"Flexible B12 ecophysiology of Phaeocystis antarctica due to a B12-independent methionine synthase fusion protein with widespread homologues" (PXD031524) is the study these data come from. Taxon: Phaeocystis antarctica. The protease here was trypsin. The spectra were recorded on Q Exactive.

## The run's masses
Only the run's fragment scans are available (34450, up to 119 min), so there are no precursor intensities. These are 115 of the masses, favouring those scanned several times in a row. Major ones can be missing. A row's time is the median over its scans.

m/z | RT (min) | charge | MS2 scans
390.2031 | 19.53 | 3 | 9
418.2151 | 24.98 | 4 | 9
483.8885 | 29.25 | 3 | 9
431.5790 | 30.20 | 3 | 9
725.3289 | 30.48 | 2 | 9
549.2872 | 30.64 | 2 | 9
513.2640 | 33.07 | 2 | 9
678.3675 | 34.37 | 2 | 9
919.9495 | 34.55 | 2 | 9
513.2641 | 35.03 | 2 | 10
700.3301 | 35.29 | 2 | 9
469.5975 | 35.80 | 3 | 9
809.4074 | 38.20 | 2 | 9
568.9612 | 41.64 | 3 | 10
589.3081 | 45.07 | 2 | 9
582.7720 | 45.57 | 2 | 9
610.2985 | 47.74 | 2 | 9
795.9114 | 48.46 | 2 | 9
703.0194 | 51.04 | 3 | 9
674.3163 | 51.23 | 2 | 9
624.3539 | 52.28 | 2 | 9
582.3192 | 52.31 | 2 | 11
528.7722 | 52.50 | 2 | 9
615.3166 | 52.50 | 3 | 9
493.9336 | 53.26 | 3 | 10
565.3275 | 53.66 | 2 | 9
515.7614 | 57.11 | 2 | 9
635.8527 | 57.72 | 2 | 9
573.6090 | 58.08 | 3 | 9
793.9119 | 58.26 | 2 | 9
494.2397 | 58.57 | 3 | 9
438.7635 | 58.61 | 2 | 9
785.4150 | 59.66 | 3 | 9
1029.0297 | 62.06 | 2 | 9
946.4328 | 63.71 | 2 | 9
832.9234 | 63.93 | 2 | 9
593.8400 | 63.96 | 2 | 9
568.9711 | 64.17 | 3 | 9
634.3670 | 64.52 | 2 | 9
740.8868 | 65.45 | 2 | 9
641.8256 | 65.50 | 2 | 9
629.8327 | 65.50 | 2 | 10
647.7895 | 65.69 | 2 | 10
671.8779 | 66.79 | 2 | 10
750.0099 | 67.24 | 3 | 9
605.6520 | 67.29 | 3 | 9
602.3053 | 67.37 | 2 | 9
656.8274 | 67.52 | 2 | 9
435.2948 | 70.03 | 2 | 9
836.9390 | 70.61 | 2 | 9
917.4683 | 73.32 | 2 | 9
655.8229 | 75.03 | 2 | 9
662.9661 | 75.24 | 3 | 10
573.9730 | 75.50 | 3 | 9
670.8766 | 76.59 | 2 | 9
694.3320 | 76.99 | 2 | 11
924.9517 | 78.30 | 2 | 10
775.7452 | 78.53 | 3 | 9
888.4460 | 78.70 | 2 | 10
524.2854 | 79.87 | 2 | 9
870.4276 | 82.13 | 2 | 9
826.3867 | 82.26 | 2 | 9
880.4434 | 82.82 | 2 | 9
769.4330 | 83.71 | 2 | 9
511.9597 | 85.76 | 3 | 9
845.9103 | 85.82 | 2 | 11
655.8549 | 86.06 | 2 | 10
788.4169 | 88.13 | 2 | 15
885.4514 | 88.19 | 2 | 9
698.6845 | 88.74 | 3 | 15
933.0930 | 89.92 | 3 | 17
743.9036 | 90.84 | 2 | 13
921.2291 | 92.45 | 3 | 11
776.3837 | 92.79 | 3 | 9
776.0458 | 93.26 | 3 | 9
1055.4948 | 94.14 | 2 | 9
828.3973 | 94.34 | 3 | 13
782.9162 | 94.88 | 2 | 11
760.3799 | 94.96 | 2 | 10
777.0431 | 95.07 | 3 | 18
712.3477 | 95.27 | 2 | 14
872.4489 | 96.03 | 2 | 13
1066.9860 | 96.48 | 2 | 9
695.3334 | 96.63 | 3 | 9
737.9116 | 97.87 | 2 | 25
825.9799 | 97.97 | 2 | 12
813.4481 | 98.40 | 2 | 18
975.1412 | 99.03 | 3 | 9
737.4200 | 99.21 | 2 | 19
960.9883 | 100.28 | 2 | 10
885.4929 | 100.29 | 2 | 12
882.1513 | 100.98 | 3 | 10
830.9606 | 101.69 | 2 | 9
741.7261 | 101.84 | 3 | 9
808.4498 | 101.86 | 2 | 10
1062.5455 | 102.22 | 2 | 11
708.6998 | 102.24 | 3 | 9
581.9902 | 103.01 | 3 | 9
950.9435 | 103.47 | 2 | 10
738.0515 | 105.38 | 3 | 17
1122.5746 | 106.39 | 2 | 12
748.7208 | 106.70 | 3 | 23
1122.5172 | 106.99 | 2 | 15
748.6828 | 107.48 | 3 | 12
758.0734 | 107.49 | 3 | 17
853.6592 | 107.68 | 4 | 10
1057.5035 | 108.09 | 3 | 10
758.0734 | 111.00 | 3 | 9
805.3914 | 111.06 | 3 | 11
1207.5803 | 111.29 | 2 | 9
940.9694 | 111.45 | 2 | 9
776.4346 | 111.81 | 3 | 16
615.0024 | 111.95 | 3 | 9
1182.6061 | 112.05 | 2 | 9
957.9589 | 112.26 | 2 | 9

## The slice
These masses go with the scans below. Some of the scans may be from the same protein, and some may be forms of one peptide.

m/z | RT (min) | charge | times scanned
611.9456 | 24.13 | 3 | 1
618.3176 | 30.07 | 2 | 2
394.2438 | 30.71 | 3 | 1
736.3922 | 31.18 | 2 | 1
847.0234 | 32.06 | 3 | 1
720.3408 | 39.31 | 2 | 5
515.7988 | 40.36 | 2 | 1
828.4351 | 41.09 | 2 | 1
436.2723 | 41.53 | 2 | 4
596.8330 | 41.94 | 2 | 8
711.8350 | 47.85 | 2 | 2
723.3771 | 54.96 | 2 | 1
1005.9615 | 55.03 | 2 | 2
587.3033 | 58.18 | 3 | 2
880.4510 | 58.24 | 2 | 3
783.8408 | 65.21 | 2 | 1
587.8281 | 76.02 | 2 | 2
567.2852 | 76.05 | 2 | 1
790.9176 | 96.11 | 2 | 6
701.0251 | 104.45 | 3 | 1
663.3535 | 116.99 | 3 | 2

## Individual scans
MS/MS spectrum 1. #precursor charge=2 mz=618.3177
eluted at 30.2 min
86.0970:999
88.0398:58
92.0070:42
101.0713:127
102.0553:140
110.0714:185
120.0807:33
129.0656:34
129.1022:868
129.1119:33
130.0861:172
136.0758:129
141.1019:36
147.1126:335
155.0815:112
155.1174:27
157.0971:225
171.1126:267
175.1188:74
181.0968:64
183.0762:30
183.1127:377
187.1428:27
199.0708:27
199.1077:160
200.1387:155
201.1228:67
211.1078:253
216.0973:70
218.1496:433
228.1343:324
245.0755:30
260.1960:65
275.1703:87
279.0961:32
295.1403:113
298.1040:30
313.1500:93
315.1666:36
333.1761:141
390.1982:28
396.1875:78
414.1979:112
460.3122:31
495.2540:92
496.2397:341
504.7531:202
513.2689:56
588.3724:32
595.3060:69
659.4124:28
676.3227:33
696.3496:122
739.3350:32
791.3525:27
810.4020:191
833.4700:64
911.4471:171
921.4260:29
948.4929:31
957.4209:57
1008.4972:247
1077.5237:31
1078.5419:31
Hits:
* LNPTNTVYDAK (99%)
Source protein: Uncharacterized protein (PANT1444_LOCUS8548, A0A7S0EII7)
Marked peaks: y1 at 147.1126, y2 at 218.1496, y3 at 333.1761, y4 at 496.2397, y5 at 595.3060, y6 at 696.3496, y7 at 810.4020, y8 at 911.4471, y9 at 1008.4972, y9++ at 504.7531, b2 at 228.1343, y1-H2O at 129.1022, y1-NH3 at 130.0861, y2-NH3 at 201.1228, y3-H2O at 315.1666, b2-NH3 at 211.1078, a2 at 200.1387, internal-PT-CO at 171.1126, internal-PT-H2O at 181.0968, internal-PT at 199.1077, internal-TN at 216.0973, internal-YD at 279.0961, internal-NPT-H2O at 295.1403, internal-NPT at 313.1500, internal-PTNT at 414.1979, internal-PTNTV at 513.2689, Imm-L/I at 86.0970, Imm-D at 88.0398, Imm-Y at 136.0758

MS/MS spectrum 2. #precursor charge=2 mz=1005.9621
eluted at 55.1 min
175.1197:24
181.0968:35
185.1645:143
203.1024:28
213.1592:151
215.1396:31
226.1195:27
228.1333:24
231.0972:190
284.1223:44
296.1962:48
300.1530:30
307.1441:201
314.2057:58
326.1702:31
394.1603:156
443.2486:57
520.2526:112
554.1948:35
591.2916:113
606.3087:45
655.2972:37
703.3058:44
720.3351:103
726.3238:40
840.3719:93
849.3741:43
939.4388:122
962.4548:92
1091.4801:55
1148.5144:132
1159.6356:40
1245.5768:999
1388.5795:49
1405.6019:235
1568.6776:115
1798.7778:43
Hits:
* VLTEYC[+57.0215]PGEIEEANVC[+57.0215]K (99%)
Source protein: Coatomer subunit delta (PANT1444_LOCUS1412, A0A7S0HCE8)
Marked peaks: y2 at 307.1441, y4 at 520.2526, y5 at 591.2916, y6 at 720.3351, y7 at 849.3741, y8 at 962.4548, y10 at 1148.5144, y11 at 1245.5768, y12 at 1405.6019, y12++ at 703.3058, y13 at 1568.6776, y15 at 1798.7778, b2 at 213.1592, b3 at 314.2057, b4 at 443.2486, b5 at 606.3087, y12-NH3 at 1388.5795, b3-H2O at 296.1962, a2 at 185.1645, internal-TE-CO at 203.1024, internal-LT at 215.1396, internal-TE at 231.0972, internal-PGE at 284.1223, internal-GEI at 300.1530, internal-TEY at 394.1603

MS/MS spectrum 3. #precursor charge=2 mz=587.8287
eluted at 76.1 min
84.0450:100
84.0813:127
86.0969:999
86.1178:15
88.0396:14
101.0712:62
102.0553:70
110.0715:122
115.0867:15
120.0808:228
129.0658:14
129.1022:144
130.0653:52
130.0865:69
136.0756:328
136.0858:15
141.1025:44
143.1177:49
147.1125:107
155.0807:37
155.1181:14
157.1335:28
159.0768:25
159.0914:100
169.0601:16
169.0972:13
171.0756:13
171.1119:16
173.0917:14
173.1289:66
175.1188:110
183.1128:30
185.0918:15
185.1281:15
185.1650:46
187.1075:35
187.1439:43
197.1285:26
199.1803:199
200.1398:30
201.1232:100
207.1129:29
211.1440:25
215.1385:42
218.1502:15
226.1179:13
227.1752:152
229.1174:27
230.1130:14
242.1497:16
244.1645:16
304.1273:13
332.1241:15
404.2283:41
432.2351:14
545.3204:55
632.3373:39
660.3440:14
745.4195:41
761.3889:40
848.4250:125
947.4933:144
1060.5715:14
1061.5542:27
Hits:
* ISTQLLDWAK (95%)
Source protein: Chaperonin GroEL (groEL, G9FI54)
Marked peaks: y1 at 147.1125, y2 at 218.1502, y3 at 404.2283, y5 at 632.3373, y6 at 745.4195, y9 at 1061.5542, b2 at 201.1232, y1-H2O at 129.1022, y1-NH3 at 130.0865, y2-H2O at 200.1398, b2-H2O at 183.1128, a2 at 173.1289, Imm-Q-NH3 at 84.0450, Imm-K-NH3 at 84.0813, Imm-L/I at 86.0969, Imm-D at 88.0396, Imm-Q at 101.0712, Imm-W at 159.0914

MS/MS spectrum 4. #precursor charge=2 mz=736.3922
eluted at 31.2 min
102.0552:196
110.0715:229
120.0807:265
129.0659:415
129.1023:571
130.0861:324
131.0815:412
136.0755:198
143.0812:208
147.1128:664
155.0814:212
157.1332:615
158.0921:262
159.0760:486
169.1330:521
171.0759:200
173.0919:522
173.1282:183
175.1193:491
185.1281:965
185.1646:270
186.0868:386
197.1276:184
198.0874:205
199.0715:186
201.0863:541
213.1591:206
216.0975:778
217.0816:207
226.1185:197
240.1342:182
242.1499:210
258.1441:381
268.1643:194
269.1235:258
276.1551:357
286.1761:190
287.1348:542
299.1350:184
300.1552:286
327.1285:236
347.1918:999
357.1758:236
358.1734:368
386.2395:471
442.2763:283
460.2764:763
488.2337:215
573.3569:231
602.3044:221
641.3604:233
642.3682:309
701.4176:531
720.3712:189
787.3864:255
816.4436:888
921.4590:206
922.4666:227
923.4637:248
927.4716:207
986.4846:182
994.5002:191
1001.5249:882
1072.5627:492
Hits:
* IATNAGQN[+0.9840]GAIIAEK (99%)
Source protein: Chaperonin GroEL (groEL, G9FI54)
Marked peaks: y1 at 147.1128, y2 at 276.1551, y3 at 347.1918, y4 at 460.2764, y5 at 573.3569, y7 at 701.4176, y8 at 816.4436, y10 at 1001.5249, y11 at 1072.5627, b2 at 185.1281, b3 at 286.1761, y1-H2O at 129.1023, y1-NH3 at 130.0861, y2-H2O at 258.1441, y9-NH3 at 927.4716, b3-H2O at 268.1643, b11-H2O at 994.5002, a2 at 157.1332, internal-GAI at 242.1499, internal-ATN-H2O at 269.1235, internal-ATN at 287.1348, internal-N[+0.9840]GAI at 357.1758, internal-ATNA at 358.1734, Imm-E at 102.0552

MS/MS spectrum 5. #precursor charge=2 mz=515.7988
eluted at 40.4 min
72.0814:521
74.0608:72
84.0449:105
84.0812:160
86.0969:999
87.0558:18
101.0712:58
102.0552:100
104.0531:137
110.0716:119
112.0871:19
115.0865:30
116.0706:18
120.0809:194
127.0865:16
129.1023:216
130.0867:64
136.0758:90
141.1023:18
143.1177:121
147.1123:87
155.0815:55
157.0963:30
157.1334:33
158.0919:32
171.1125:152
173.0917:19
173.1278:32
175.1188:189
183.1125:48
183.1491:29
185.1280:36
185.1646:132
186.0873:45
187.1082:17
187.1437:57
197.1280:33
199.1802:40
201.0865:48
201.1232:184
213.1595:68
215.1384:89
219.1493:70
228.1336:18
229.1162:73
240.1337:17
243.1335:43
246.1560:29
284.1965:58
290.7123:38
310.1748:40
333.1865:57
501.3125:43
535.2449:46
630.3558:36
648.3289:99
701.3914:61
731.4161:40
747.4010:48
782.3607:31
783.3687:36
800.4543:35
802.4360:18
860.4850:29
Hits:
* AVLVLSDGTR (99%)
Source protein: Carbamoyl-phosphate synthase small subunit N-terminal domain-containing protein (PANT1444_LOCUS1871, A0A7S0H7A4)
Marked peaks: y1 at 175.1188, y3 at 333.1865, y5 at 535.2449, y6 at 648.3289, y7 at 747.4010, y8 at 860.4850, b2 at 171.1125, b3 at 284.1965, y1-NH3 at 158.0919, a2 at 143.1177, internal-LS-CO at 173.1278, internal-LS-H2O at 183.1125, internal-VL-CO at 185.1646, internal-LS at 201.1232, internal-VL at 213.1595, Imm-V at 72.0814, Imm-T at 74.0608, Imm-L/I at 86.0969, Imm-R-NH3 at 112.0871

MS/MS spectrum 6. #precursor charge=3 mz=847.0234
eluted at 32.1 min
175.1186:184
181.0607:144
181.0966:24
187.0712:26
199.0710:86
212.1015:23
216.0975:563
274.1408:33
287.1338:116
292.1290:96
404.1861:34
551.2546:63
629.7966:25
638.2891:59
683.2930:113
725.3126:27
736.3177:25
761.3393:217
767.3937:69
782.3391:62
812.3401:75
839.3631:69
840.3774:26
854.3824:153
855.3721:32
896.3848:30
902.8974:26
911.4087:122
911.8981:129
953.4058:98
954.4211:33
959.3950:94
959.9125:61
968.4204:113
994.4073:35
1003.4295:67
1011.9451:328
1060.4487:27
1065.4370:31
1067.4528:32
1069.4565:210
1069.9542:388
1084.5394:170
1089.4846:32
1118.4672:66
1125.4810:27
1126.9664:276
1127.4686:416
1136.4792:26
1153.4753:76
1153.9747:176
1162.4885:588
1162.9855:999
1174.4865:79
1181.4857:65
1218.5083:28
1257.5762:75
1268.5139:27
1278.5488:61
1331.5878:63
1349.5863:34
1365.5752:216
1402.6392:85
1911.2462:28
Hits:
* SQADDSNNWRPSGGGGGGGGSSFGGDR (99%)
Source protein: Uncharacterized protein (PANT1444_LOCUS2953, A0A7S0E296)
Marked peaks: y1 at 175.1186, y4 at 404.1861, y5 at 551.2546, y6 at 638.2891, y7 at 725.3126, y8 at 782.3391, y9 at 839.3631, y10 at 896.3848, y11 at 953.4058, y13 at 1067.4528, y15 at 1181.4857, y16 at 1268.5139, y17 at 1365.5752, y17++ at 683.2930, y18++ at 761.3393, y19++ at 854.3824, y20++ at 911.4087, y21++ at 968.4204, y22++ at 1011.9451, y23++ at 1069.4565, y24++ at 1126.9664, y25++ at 1162.4885, b2 at 216.0975, b3 at 287.1338, b10 at 1174.4865, b25++ at 1125.4810, y20-NH3++ at 902.8974, y21-NH3++ at 959.9125, y22-NH3++ at 1003.4295, y23-H2O++ at 1060.4487, y24-NH3++ at 1118.4672, y25-H2O++ at 1153.4753, y25-NH3++ at 1153.9747, b2-NH3 at 199.0710, internal-AD at 187.0712, internal-SFG at 292.1290, y23++ isotope at 1069.9542, y24++ isotope at 1127.4686, y25++ isotope at 1162.9855

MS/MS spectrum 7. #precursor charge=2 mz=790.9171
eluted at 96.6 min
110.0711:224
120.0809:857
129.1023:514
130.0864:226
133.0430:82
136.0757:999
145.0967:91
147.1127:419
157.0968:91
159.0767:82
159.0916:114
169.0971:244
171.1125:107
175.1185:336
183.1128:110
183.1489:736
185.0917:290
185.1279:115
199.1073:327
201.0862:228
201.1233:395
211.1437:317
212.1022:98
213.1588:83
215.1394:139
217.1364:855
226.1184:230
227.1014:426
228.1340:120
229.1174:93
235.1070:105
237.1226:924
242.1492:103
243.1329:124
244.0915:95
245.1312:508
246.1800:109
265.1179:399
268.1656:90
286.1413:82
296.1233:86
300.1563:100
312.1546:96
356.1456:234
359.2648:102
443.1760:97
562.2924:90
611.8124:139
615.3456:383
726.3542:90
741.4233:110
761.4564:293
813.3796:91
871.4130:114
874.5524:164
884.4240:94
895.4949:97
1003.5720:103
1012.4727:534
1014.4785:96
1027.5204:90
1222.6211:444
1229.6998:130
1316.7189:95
Hits:
* TYSPEEISAMILVK (99%)
Source protein: Uncharacterized protein (PANT1444_LOCUS8548, A0A7S0EII7)
Marked peaks: y1 at 147.1127, y2 at 246.1800, y3 at 359.2648, y7 at 761.4564, y8 at 874.5524, y9 at 1003.5720, y11 at 1229.6998, y11++ at 615.3456, y12 at 1316.7189, b2 at 265.1179, y1-H2O at 129.1023, y1-NH3 at 130.0864, a2 at 237.1226, internal-PEE at 356.1456, internal-SPEE at 443.1760, Imm-Y at 136.0757

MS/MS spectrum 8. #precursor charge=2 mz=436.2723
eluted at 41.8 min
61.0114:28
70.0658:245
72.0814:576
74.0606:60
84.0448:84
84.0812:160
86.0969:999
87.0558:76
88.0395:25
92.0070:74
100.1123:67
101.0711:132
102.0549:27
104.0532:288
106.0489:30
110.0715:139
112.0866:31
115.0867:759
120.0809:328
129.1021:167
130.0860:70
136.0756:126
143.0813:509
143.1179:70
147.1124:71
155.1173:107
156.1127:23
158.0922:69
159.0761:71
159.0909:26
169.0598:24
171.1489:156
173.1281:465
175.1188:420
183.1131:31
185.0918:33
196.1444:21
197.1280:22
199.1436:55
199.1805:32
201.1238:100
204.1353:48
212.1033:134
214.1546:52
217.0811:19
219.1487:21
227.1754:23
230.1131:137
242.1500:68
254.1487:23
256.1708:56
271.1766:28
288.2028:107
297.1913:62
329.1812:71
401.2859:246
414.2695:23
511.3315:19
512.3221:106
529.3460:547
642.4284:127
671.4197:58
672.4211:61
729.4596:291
Hits:
* AASIQILR (99%)
Source protein: Large ribosomal subunit protein eL20 domain-containing protein (PANT1444_LOCUS13721, A0A7S0HMV8)
Marked peaks: y1 at 175.1188, y2 at 288.2028, y3 at 401.2859, y4 at 529.3460, y5 at 642.4284, y6 at 729.4596, b2 at 143.0813, b3 at 230.1131, y1-NH3 at 158.0922, y2-NH3 at 271.1766, y4-H2O at 511.3315, y4-NH3 at 512.3221, b3-H2O at 212.1033, a2 at 115.0867, internal-AS at 159.0761, internal-SI-CO at 173.1281, internal-SI-H2O at 183.1131, internal-IL-CO at 199.1805, internal-SI at 201.1238, internal-IQ-CO at 214.1546, internal-IL at 227.1754, internal-IQ at 242.1500, internal-SIQ at 329.1812, Imm-Q-NH3 at 84.0448, Imm-L/I at 86.0969, Imm-Q at 101.0711, Imm-R-NH3 at 112.0866

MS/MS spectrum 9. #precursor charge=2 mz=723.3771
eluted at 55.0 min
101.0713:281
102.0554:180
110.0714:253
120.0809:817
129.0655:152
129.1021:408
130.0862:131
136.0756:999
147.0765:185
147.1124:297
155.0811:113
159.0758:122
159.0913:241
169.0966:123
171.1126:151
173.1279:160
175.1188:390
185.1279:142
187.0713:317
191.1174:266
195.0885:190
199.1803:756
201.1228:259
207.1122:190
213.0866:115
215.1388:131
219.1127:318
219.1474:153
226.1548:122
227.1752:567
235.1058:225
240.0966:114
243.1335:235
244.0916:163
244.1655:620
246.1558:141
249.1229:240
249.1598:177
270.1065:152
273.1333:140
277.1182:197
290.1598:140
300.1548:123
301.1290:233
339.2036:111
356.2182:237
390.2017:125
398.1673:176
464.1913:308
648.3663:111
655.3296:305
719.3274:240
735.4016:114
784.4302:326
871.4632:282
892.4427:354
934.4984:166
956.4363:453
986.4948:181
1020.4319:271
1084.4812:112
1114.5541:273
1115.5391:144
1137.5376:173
Hits:
* YAYLAQSPQLYK isolated at M+1 (80%)
Source protein: aspartate--tRNA ligase (PANT1444_LOCUS3946, A0A7S0E8K9), if the peptide is right
Marked peaks: y1 at 147.1124, y5 at 648.3663, y6 at 735.4016, y8 at 934.4984, b2 at 235.1058, b3 at 398.1673, y1-H2O at 129.1021, y1-NH3 at 130.0862, a2 at 207.1122, Imm-Q at 101.0713, Imm-Y at 136.0756

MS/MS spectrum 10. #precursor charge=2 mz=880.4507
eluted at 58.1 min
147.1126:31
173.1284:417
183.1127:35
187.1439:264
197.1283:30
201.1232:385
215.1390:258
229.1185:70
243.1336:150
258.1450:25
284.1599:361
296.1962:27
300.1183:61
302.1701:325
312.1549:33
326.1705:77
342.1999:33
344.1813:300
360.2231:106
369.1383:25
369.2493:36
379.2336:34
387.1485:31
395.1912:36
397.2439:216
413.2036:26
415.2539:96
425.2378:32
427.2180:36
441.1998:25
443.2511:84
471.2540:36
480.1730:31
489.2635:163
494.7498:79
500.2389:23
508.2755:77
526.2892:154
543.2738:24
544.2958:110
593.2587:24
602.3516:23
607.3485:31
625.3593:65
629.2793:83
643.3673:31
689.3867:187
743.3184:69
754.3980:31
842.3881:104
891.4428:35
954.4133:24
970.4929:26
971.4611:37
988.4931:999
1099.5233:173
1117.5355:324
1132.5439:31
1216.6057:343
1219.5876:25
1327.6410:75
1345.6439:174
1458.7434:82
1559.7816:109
Hits:
* TVTLEVEPSDSIENVK (99%)
Source protein: Ubiquitin-like domain-containing protein (PANT1444_LOCUS7827, A0A7S0HKS1)
Marked peaks: y1 at 147.1126, y3 at 360.2231, y4 at 489.2635, y5 at 602.3516, y6 at 689.3867, y8 at 891.4428, y9 at 988.4931, y9++ at 494.7498, y10 at 1117.5355, y11 at 1216.6057, y12 at 1345.6439, y13 at 1458.7434, y14 at 1559.7816, b2 at 201.1232, b3 at 302.1701, b4 at 415.2539, b5 at 544.2958, b6 at 643.3673, y4-H2O at 471.2540, y9-H2O at 970.4929, y9-NH3 at 971.4611, y10-H2O at 1099.5233, y12-H2O at 1327.6410, b2-H2O at 183.1127, b3-H2O at 284.1599, b4-H2O at 397.2439, b5-H2O at 526.2892, b6-H2O at 625.3593, b7-H2O at 754.3980, a2 at 173.1284, internal-TL-CO at 187.1439, internal-TL-H2O at 197.1283, internal-TL at 215.1390, internal-EV at 229.1185, internal-LE at 243.1336, internal-PSD at 300.1183, internal-VEP at 326.1705, internal-LEV at 342.1999, internal-TLE at 344.1813, internal-PSDS at 387.1485, internal-VEPS at 413.2036, internal-VTLE at 443.2511, internal-PSDSIE at 629.2793

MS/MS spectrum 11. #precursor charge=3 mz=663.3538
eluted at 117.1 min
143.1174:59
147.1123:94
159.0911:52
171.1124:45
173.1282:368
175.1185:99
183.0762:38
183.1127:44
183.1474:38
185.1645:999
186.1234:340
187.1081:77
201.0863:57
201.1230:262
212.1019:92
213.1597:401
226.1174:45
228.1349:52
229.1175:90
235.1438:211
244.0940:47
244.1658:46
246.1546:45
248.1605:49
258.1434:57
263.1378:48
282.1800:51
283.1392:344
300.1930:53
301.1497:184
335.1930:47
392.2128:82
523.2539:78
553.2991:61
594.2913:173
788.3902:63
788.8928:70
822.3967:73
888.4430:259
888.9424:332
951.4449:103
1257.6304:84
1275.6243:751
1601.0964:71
Hits:
* LVSIDGKPNIEVEAMGSTK (99%)
Source protein: Uncharacterized protein (PANT1444_LOCUS8548, A0A7S0EII7)
Marked peaks: y1 at 147.1123, y2 at 248.1605, y3 at 335.1930, y4 at 392.2128, y5 at 523.2539, y6 at 594.2913, y8 at 822.3967, y9 at 951.4449, y12 at 1275.6243, y15++ at 788.3902, y17++ at 888.4430, b2 at 213.1597, b3 at 300.1930, b3-H2O at 282.1800, a2 at 185.1645, internal-SI-CO at 173.1282, internal-EA-H2O at 183.0762, internal-SI-H2O at 183.1127, internal-GK at 186.1234, internal-VS at 187.1081, internal-EA at 201.0863, internal-SI at 201.1230, internal-PN at 212.1019, internal-NI at 228.1349, internal-ID at 229.1175, internal-DGK at 301.1497, internal-PNIEV at 553.2991, y15++ isotope at 788.8928, y17++ isotope at 888.9424

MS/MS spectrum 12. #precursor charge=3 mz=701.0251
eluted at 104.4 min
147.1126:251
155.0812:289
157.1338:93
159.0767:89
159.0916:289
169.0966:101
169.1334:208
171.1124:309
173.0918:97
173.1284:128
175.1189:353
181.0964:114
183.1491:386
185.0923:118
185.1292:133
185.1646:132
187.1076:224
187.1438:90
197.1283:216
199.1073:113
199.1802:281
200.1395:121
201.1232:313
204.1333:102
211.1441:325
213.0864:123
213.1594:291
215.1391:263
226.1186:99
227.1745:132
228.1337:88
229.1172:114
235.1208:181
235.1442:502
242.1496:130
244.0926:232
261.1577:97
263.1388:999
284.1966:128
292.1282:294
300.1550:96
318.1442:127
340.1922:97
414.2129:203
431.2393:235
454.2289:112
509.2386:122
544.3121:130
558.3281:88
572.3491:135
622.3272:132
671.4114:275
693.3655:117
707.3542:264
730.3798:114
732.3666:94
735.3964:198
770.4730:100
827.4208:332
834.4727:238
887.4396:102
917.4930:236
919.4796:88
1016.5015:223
Hits:
* YVYQPIENLM[+15.9949]VLLM[+15.9949]TNK (70%)
Source protein: Coatomer subunit delta (PANT1444_LOCUS1412, A0A7S0HCE8), if the peptide is right
Marked peaks: y1 at 147.1126, y2 at 261.1577, y4 at 509.2386, y5 at 622.3272, y6 at 735.3964, y7 at 834.4727, b2 at 263.1388, y3-NH3++ at 173.0918, y5-CH4SO at 558.3281, y6-CH4SO at 671.4114, y7-CH4SO at 770.4730, a2 at 235.1442, internal-PIEN at 454.2289

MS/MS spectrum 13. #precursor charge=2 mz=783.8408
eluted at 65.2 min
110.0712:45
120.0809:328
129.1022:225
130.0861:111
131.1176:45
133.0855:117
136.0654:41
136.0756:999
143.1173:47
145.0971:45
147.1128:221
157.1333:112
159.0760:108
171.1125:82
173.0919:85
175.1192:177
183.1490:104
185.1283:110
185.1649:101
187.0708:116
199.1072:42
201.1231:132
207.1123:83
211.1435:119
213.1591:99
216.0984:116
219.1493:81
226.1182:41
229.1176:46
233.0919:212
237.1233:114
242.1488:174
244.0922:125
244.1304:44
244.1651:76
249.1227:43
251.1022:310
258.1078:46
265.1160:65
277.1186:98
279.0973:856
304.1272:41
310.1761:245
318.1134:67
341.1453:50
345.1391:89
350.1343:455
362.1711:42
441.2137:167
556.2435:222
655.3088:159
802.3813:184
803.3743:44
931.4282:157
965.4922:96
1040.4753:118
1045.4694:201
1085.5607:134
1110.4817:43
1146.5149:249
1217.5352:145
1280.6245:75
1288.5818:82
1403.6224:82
Hits:
* YDAATNEFVDMYK (99%)
Source protein: Chaperonin GroEL (groEL, G9FI54)
Marked peaks: y1 at 147.1128, y2 at 310.1761, y3 at 441.2137, y4 at 556.2435, y5 at 655.3088, y6 at 802.3813, y7 at 931.4282, y8 at 1045.4694, y9 at 1146.5149, y10 at 1217.5352, y11 at 1288.5818, y12 at 1403.6224, b2 at 279.0973, b3 at 350.1343, y1-H2O at 129.1022, y1-NH3 at 130.0861, a2 at 251.1022, internal-AT-CO at 145.0971, internal-DA-CO at 159.0760, internal-AT at 173.0919, internal-DA at 187.0708, internal-TN at 216.0984, internal-AAT-H2O at 226.1182, internal-NE at 244.0922, internal-AAT at 244.1304, internal-EF-CO at 249.1227, internal-DAA at 258.1078, internal-EF at 277.1186, internal-TNE at 345.1391, internal-FVD at 362.1711, Imm-F at 120.0809, Imm-Y at 136.0756

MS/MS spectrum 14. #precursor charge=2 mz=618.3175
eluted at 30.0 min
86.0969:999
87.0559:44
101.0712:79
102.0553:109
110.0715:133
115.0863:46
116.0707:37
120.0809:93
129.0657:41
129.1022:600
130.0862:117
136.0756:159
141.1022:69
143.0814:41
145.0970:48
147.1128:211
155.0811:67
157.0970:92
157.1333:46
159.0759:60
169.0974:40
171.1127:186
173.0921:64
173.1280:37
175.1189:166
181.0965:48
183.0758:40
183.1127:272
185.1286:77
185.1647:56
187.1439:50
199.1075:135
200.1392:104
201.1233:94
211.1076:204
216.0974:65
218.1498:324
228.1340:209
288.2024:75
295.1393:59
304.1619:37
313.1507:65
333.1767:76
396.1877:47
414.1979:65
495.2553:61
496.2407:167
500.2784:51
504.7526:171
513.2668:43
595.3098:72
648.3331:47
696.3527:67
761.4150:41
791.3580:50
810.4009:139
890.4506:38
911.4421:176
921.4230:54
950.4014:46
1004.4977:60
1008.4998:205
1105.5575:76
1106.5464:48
Same precursor as scan 1 and at about the same time. The peaks in common include that scan's y3, y4, y5, y6, y7, y8, y9 and y9++.
Hits:
* LNPTNTVYDAK (99%)
Source protein: Uncharacterized protein (PANT1444_LOCUS8548, A0A7S0EII7)
Marked peaks: y1 at 147.1128, y2 at 218.1498, y3 at 333.1767, y4 at 496.2407, y5 at 595.3098, y6 at 696.3527, y7 at 810.4009, y8 at 911.4421, y9 at 1008.4998, y9++ at 504.7526, b2 at 228.1340, y1-H2O at 129.1022, y1-NH3 at 130.0862, y2-NH3 at 201.1233, b2-NH3 at 211.1076, a2 at 200.1392, internal-PT-CO at 171.1127, internal-PT-H2O at 181.0965, internal-PT at 199.1075, internal-TN at 216.0974, internal-NPT-H2O at 295.1393, internal-NPT at 313.1507, internal-PTNT at 414.1979, internal-PTNTV at 513.2668, Imm-L/I at 86.0969, Imm-N at 87.0559, Imm-Y at 136.0756

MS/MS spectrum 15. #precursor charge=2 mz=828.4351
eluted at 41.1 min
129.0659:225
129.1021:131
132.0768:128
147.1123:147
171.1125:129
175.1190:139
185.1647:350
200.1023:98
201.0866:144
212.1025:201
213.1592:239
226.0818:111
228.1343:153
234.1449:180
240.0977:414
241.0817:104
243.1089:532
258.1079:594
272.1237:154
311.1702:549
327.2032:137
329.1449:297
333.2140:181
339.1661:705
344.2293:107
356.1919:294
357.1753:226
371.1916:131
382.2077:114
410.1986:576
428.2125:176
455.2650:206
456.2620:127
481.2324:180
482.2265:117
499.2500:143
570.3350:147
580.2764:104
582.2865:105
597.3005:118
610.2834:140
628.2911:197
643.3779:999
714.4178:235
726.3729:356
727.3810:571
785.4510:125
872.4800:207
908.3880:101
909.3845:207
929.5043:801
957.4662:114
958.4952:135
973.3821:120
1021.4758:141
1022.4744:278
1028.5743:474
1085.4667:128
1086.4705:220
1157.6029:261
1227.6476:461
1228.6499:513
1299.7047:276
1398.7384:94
Hits:
* EQVAAEVGSAAPNVVSK (99%)
Source protein: Chromatin-remodeling complex ATPase chain (PANT1444_LOCUS8981, A0A7S0HGF4)
Marked peaks: y1 at 147.1123, y2 at 234.1449, y3 at 333.2140, y6 at 643.3779, y7 at 714.4178, y8 at 785.4510, y9 at 872.4800, y10 at 929.5043, y11 at 1028.5743, y12 at 1157.6029, y13 at 1228.6499, y14 at 1299.7047, y15 at 1398.7384, b2 at 258.1079, b3 at 357.1753, b4 at 428.2125, b5 at 499.2500, b6 at 628.2911, y1-H2O at 129.1021, b2-H2O at 240.0977, b2-NH3 at 241.0817, b3-H2O at 339.1661, b4-H2O at 410.1986, b5-H2O at 481.2324, b5-NH3 at 482.2265, b6-H2O at 610.2834, internal-VA at 171.1125, internal-AE at 201.0866, internal-PN at 212.1025, internal-QV at 228.1343, internal-AAE at 272.1237, internal-PNV at 311.1702, internal-VAAE at 371.1916, internal-APNV at 382.2077

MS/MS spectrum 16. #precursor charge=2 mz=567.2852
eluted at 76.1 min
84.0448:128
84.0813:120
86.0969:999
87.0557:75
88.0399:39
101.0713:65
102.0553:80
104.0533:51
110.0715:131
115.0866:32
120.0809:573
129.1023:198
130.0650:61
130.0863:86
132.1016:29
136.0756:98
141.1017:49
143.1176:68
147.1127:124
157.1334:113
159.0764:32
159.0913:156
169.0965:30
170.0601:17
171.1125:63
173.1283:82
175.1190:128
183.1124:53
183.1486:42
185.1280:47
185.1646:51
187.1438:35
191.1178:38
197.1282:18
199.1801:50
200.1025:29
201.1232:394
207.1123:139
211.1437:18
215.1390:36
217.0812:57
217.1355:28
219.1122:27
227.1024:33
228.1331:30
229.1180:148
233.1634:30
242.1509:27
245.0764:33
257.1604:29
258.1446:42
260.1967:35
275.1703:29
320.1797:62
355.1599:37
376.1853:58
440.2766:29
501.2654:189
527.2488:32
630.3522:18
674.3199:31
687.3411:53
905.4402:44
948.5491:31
Hits:
* DLFAWPEQK (99%)
Source protein: Peptidase M1 leukotriene A4 hydrolase/aminopeptidase C-terminal domain-containing protein (PANT1444_LOCUS517, A0A7S0DVZ4)
Marked peaks: y1 at 147.1127, y2 at 275.1703, y4 at 501.2654, y5 at 687.3411, y7 at 905.4402, b2 at 229.1180, b3 at 376.1853, y1-H2O at 129.1023, y1-NH3 at 130.0863, y2-H2O at 257.1604, y2-NH3 at 258.1446, a1 at 88.0399, a2 at 201.1232, internal-FA-CO at 191.1178, internal-FA at 219.1122, internal-PE at 227.1024, internal-PEQ at 355.1599, Imm-E-H2O at 84.0448, Imm-K-NH3 at 84.0813, Imm-L/I at 86.0969, Imm-Q at 101.0713, Imm-E at 102.0553, Imm-F at 120.0809, Imm-W at 159.0913

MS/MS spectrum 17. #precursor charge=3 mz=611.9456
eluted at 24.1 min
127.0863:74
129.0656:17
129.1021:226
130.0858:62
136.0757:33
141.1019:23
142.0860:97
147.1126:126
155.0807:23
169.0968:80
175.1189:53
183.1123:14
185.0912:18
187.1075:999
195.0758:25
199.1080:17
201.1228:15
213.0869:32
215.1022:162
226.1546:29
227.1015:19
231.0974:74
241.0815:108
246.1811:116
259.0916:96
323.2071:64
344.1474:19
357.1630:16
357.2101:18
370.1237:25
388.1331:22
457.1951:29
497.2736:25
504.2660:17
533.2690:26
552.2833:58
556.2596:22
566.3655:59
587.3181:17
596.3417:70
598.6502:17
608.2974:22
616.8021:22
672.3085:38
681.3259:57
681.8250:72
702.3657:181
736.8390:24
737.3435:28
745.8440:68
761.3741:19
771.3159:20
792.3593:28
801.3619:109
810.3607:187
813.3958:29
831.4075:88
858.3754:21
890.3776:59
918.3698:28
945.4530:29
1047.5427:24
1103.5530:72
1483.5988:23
Hits:
* DVEEEEGSKEPTEEVK (99%)
Source protein: Uncharacterized protein (PANT1444_LOCUS20364, A0A7S0I465)
Marked peaks: y1 at 147.1126, y2 at 246.1811, y4 at 504.2660, y6 at 702.3657, y7 at 831.4075, y10 at 1103.5530, y10++ at 552.2833, y11++ at 616.8021, y12++ at 681.3259, y13++ at 745.8440, y14++ at 810.3607, b2 at 215.1022, b3 at 344.1474, y1-H2O at 129.1021, y1-NH3 at 130.0858, y3-H2O at 357.2101, y7-H2O at 813.3958, y13-H2O++ at 736.8390, y14-H2O++ at 801.3619, a2 at 187.1075, internal-PT at 199.1080, internal-TE-H2O at 213.0869, internal-EP at 227.1015, internal-TE at 231.0974, internal-EE-H2O at 241.0815, internal-EE at 259.0916, internal-EEE-H2O at 370.1237, internal-EEE at 388.1331, internal-EPTE at 457.1951, internal-PTEEV at 556.2596, y12++ isotope at 681.8250, y13-H2O++ isotope at 737.3435

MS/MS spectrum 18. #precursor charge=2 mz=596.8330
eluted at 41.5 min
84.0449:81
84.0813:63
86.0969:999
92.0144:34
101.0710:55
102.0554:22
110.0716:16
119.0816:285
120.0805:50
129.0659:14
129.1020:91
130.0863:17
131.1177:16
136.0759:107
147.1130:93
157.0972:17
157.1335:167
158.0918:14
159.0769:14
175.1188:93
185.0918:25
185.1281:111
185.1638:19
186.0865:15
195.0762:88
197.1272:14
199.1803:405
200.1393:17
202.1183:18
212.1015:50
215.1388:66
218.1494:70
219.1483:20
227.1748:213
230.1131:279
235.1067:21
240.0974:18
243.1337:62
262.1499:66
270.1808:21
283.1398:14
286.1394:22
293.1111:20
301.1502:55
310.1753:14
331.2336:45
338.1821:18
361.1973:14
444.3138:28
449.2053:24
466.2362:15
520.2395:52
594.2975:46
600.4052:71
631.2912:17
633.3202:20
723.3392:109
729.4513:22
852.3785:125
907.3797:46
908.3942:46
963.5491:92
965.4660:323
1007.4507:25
Hits:
* TQAYEGVIIAK (99%)
Source protein: Ribosomal protein L19 (rpl19, G9FI46)
Marked peaks: y1 at 147.1130, y2 at 218.1494, y3 at 331.2336, y4 at 444.3138, y6 at 600.4052, y7 at 729.4513, y9 at 963.5491, b2 at 230.1131, b3 at 301.1502, y1-H2O at 129.1020, y1-NH3 at 130.0863, y2-H2O at 200.1393, b2-H2O at 212.1015, b3-H2O at 283.1398, a2 at 202.1183, internal-GVI at 270.1808, internal-EGV at 286.1394, internal-YEGV at 449.2053, Imm-E-H2O at 84.0449, Imm-K-NH3 at 84.0813, Imm-L/I at 86.0969, Imm-Q at 101.0710, Imm-E at 102.0554, Imm-Y at 136.0759
Probable co-eluting peptide: LILEEQQYR, 2+, precursor 596.32. Ions: y1 at 175.1188, b2 at 227.1748, y2 at 338.1821, y3 at 466.2362, y4 at 594.2975, y5 at 723.3392, y6 at 852.3785, y7 at 965.4660

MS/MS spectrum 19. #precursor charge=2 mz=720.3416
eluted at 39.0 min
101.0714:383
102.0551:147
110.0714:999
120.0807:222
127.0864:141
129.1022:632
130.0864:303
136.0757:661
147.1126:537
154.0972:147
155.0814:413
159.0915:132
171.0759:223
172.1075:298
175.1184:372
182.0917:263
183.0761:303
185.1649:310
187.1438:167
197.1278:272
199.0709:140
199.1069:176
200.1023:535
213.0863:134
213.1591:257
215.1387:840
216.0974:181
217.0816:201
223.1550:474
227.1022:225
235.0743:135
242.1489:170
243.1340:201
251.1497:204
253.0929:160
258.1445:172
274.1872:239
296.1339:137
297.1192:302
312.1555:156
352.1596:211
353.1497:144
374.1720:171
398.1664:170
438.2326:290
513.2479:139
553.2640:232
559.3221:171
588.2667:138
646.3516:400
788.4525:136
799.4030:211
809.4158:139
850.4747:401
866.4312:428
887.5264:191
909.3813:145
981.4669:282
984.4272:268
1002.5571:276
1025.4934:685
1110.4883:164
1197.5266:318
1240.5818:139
Hits:
* QANTPEFVDYQK (99%)
Source protein: Serine hydroxymethyltransferase (PANT1444_LOCUS937, A0A7S0H645)
Marked peaks: y1 at 147.1126, y3 at 438.2326, y4 at 553.2640, y6 at 799.4030, y8 at 1025.4934, y8++ at 513.2479, y10 at 1240.5818, b2 at 200.1023, y1-H2O at 129.1022, y1-NH3 at 130.0864, y2-NH3 at 258.1445, b2-H2O at 182.0917, b2-NH3 at 183.0761, b3-H2O at 296.1339, b3-NH3 at 297.1192, b4-NH3 at 398.1664, b9-H2O at 984.4272, a1 at 101.0714, a2 at 172.1075, internal-PEF at 374.1720, internal-PEFVD at 588.2667, Imm-E at 102.0551, Imm-F at 120.0807, Imm-Y at 136.0757

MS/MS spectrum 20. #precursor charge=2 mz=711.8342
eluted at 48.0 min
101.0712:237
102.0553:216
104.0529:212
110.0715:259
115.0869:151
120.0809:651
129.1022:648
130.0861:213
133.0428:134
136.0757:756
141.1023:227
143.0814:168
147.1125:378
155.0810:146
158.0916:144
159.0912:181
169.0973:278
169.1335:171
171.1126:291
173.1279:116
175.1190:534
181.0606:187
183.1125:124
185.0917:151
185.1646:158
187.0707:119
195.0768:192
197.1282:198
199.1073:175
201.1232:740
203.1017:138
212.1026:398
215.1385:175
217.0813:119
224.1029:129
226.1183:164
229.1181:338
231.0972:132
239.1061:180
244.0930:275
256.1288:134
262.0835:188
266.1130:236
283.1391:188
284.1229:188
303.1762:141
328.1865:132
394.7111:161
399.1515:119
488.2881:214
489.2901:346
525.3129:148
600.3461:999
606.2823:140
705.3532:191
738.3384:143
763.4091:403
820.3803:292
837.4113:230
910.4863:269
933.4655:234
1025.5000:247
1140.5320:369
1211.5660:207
Hits:
* AATDMLDVTSDAGR (90%)
Source protein: Inositol hexakisphosphate and diphosphoinositol-pentakisphosphate kinase (PANT1444_LOCUS14398, A0A7S0EX68)
Marked peaks: y1 at 175.1190, y3 at 303.1762, y6 at 606.2823, y7 at 705.3532, y8 at 820.3803, y9 at 933.4655, b2 at 143.0814, y1-NH3 at 158.0916, b3-H2O at 226.1183, a2 at 115.0869, Imm-M at 104.0529

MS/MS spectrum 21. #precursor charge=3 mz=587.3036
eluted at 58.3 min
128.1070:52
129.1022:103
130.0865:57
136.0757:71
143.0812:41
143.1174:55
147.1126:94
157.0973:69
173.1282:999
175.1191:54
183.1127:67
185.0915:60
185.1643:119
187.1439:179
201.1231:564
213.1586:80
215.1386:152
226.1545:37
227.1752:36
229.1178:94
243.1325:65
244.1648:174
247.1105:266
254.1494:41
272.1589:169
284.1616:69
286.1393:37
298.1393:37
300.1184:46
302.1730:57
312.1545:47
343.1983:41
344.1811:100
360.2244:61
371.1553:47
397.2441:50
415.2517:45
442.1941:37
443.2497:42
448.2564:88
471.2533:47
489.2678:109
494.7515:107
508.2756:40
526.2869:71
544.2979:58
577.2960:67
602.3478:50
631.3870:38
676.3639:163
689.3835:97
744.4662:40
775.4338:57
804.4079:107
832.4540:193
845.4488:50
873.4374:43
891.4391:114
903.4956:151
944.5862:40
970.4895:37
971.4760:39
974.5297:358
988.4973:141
The same neutral mass as scan 10, in a different charge state and at about the same time. Shared peaks include that scan's y1, y3, y4, y5, y6, y8, y9 and y9++.
Hits:
* TVTLEVEPSDSIENVK (99%)
Source protein: Ubiquitin-like domain-containing protein (PANT1444_LOCUS7827, A0A7S0HKS1)
Marked peaks: y1 at 147.1126, y3 at 360.2244, y4 at 489.2678, y5 at 602.3478, y6 at 689.3835, y7 at 804.4079, y8 at 891.4391, y9 at 988.4973, y9++ at 494.7515, b2 at 201.1231, b3 at 302.1730, b4 at 415.2517, b5 at 544.2979, y1-H2O at 129.1022, y1-NH3 at 130.0865, y3-NH3 at 343.1983, y4-H2O at 471.2533, y8-H2O at 873.4374, y9-H2O at 970.4895, y9-NH3 at 971.4760, b2-H2O at 183.1127, b3-H2O at 284.1616, b4-H2O at 397.2441, b5-H2O at 526.2869, a2 at 173.1282, internal-PS-CO at 157.0973, internal-PS at 185.0915, internal-TL-CO at 187.1439, internal-TL at 215.1386, internal-EV at 229.1178, internal-LE at 243.1325, internal-PSD at 300.1184, internal-TLE at 344.1811, internal-VTLE at 443.2497
Probable co-eluting peptide: SIAAGVVEGFPK, 2+, precursor 587.83. Ions: y2 at 244.1648, b3 at 272.1589, y4 at 448.2564, y5 at 577.2960, y6 at 676.3639, y7 at 775.4338, y8 at 832.4540, y9 at 903.4956, y10 at 974.5297

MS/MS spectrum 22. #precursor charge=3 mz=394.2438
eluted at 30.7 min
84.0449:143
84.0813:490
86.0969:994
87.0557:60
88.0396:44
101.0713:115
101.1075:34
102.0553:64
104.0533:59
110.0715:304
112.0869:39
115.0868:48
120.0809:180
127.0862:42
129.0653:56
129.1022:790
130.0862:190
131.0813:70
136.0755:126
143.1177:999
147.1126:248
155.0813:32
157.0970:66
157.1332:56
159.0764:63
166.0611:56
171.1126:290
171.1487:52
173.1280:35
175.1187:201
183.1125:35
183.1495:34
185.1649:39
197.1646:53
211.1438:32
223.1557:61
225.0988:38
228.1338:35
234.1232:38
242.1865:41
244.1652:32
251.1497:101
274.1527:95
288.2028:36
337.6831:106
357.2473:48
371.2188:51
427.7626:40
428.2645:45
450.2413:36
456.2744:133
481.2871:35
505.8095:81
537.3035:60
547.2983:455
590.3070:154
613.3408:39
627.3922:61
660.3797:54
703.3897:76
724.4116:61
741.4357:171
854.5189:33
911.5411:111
Hits:
* AVVGLNNRPLK (99%)
Source protein: DNA-directed RNA polymerase subunit gamma (rpoC1, G9FID1)
Marked peaks: y1 at 147.1126, y3 at 357.2473, y5 at 627.3922, y6 at 741.4357, y6++ at 371.2188, y7 at 854.5189, y7++ at 427.7626, y8 at 911.5411, y8++ at 456.2744, y9++ at 505.8095, b2 at 171.1126, y1-H2O at 129.1022, y1-NH3 at 130.0862, y6-NH3 at 724.4116, b6-NH3 at 537.3035, a2 at 143.1177, a3 at 242.1865, internal-VG at 157.0970, internal-PL-CO at 183.1495, internal-PL at 211.1438, internal-LN at 228.1338, internal-NRPL at 481.2871, Imm-K-NH3 at 84.0813, Imm-L/I at 86.0969, Imm-N at 87.0557, Imm-K at 101.1075, Imm-R-NH3 at 112.0869

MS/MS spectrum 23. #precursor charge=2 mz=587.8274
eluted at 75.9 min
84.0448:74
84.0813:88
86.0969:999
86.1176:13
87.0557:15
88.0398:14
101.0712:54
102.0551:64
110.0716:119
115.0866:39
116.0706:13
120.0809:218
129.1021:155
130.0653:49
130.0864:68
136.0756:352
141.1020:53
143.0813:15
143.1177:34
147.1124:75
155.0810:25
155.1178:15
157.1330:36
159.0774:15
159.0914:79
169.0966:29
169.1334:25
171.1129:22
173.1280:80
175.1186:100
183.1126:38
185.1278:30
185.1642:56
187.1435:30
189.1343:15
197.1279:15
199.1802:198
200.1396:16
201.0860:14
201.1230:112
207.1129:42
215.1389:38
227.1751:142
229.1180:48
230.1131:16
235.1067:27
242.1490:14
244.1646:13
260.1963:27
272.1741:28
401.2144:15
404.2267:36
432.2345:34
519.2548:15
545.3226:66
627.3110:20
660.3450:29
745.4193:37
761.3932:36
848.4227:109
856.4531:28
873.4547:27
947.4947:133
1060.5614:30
Same precursor as scan 3 and at about the same time. Shared peaks include scan 3's b2, y1, y3 and y6.
Hits:
* ISTQLLDWAK (75%)
Source protein: Chaperonin GroEL (groEL, G9FI54), if the peptide is right
Marked peaks: y1 at 147.1124, y3 at 404.2267, y4 at 519.2548, y6 at 745.4193, b2 at 201.1230, y1-H2O at 129.1021, y1-NH3 at 130.0864, y2-H2O at 200.1396, y7-NH3 at 856.4531, b2-H2O at 183.1126, a2 at 173.1280, Imm-Q-NH3 at 84.0448, Imm-K-NH3 at 84.0813, Imm-L/I at 86.0969, Imm-D at 88.0398, Imm-Q at 101.0712, Imm-W at 159.0914

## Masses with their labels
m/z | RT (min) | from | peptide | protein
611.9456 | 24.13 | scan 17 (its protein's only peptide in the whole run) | DVEEEEGSKEPTEEVK | Uncharacterized protein (A0A7S0I465) (rests on one peptide)
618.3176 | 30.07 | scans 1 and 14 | LNPTNTVYDAK | Uncharacterized protein (A0A7S0EII7)
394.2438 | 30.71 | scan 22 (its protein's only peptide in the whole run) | AVVGLNNRPLK | rpoC1 (rests on one peptide)
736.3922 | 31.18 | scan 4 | IATNAGQN[+0.9840]GAIIAEK | groEL
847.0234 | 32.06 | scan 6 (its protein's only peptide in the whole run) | SQADDSNNWRPSGGGGGGGGSSFGGDR | Uncharacterized protein (A0A7S0E296) (rests on one peptide)
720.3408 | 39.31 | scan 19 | QANTPEFVDYQK | Serine hydroxymethyltransferase (A0A7S0H645)
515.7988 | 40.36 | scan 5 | AVLVLSDGTR | Carbamoyl-phosphate synthase small subunit N-terminal domain-containing protein (A0A7S0H7A4)
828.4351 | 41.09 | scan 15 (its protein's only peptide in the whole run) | EQVAAEVGSAAPNVVSK | Chromatin-remodeling complex ATPase chain (A0A7S0HGF4) (rests on one peptide)
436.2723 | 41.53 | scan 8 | AASIQILR | Large ribosomal subunit protein eL20 domain-containing protein (A0A7S0HMV8)
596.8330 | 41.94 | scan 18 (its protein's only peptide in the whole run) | TQAYEGVIIAK | rpl19 (rests on one peptide)
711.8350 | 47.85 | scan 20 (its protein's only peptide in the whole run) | AATDMLDVTSDAGR | Inositol hexakisphosphate and diphosphoinositol-pentakisphosphate kinase (A0A7S0EX68) (rests on one peptide)
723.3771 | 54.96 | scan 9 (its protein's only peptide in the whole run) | YAYLAQSPQLYK isolated at M+1 (uncertain) | aspartate--tRNA ligase (A0A7S0E8K9), if the peptide is right (rests on one peptide)
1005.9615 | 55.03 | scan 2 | VLTEYC[+57.0215]PGEIEEANVC[+57.0215]K | Coatomer subunit delta (A0A7S0HCE8)
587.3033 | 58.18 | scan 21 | TVTLEVEPSDSIENVK | Ubiquitin-like domain-containing protein (A0A7S0HKS1)
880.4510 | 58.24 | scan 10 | TVTLEVEPSDSIENVK | Ubiquitin-like domain-containing protein (A0A7S0HKS1)
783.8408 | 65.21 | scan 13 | YDAATNEFVDMYK | groEL
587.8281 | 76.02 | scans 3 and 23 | ISTQLLDWAK | groEL
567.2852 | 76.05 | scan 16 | DLFAWPEQK | Peptidase M1 leukotriene A4 hydrolase/aminopeptidase C-terminal domain-containing protein (A0A7S0DVZ4)
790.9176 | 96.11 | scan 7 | TYSPEEISAMILVK | Uncharacterized protein (A0A7S0EII7)
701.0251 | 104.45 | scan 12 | YVYQPIENLM[+15.9949]VLLM[+15.9949]TNK (uncertain) | Coatomer subunit delta (A0A7S0HCE8), if the peptide is right
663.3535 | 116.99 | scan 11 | LVSIDGKPNIEVEAMGSTK | Uncharacterized protein (A0A7S0EII7)

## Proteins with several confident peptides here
- Scans 1, 7, 11 and 14: 3 peptides of Uncharacterized protein (PANT1444_LOCUS8548, A0A7S0EII7). These scans cover residues 102-112 and 135-167 of its 678 residues.
- Scans 3, 4 and 13: 3 peptides of Chaperonin GroEL (groEL, G9FI54). These scans cover residues 422-431, 456-470 and 480-492 of its 530 residues. Scan 23 may belong here too.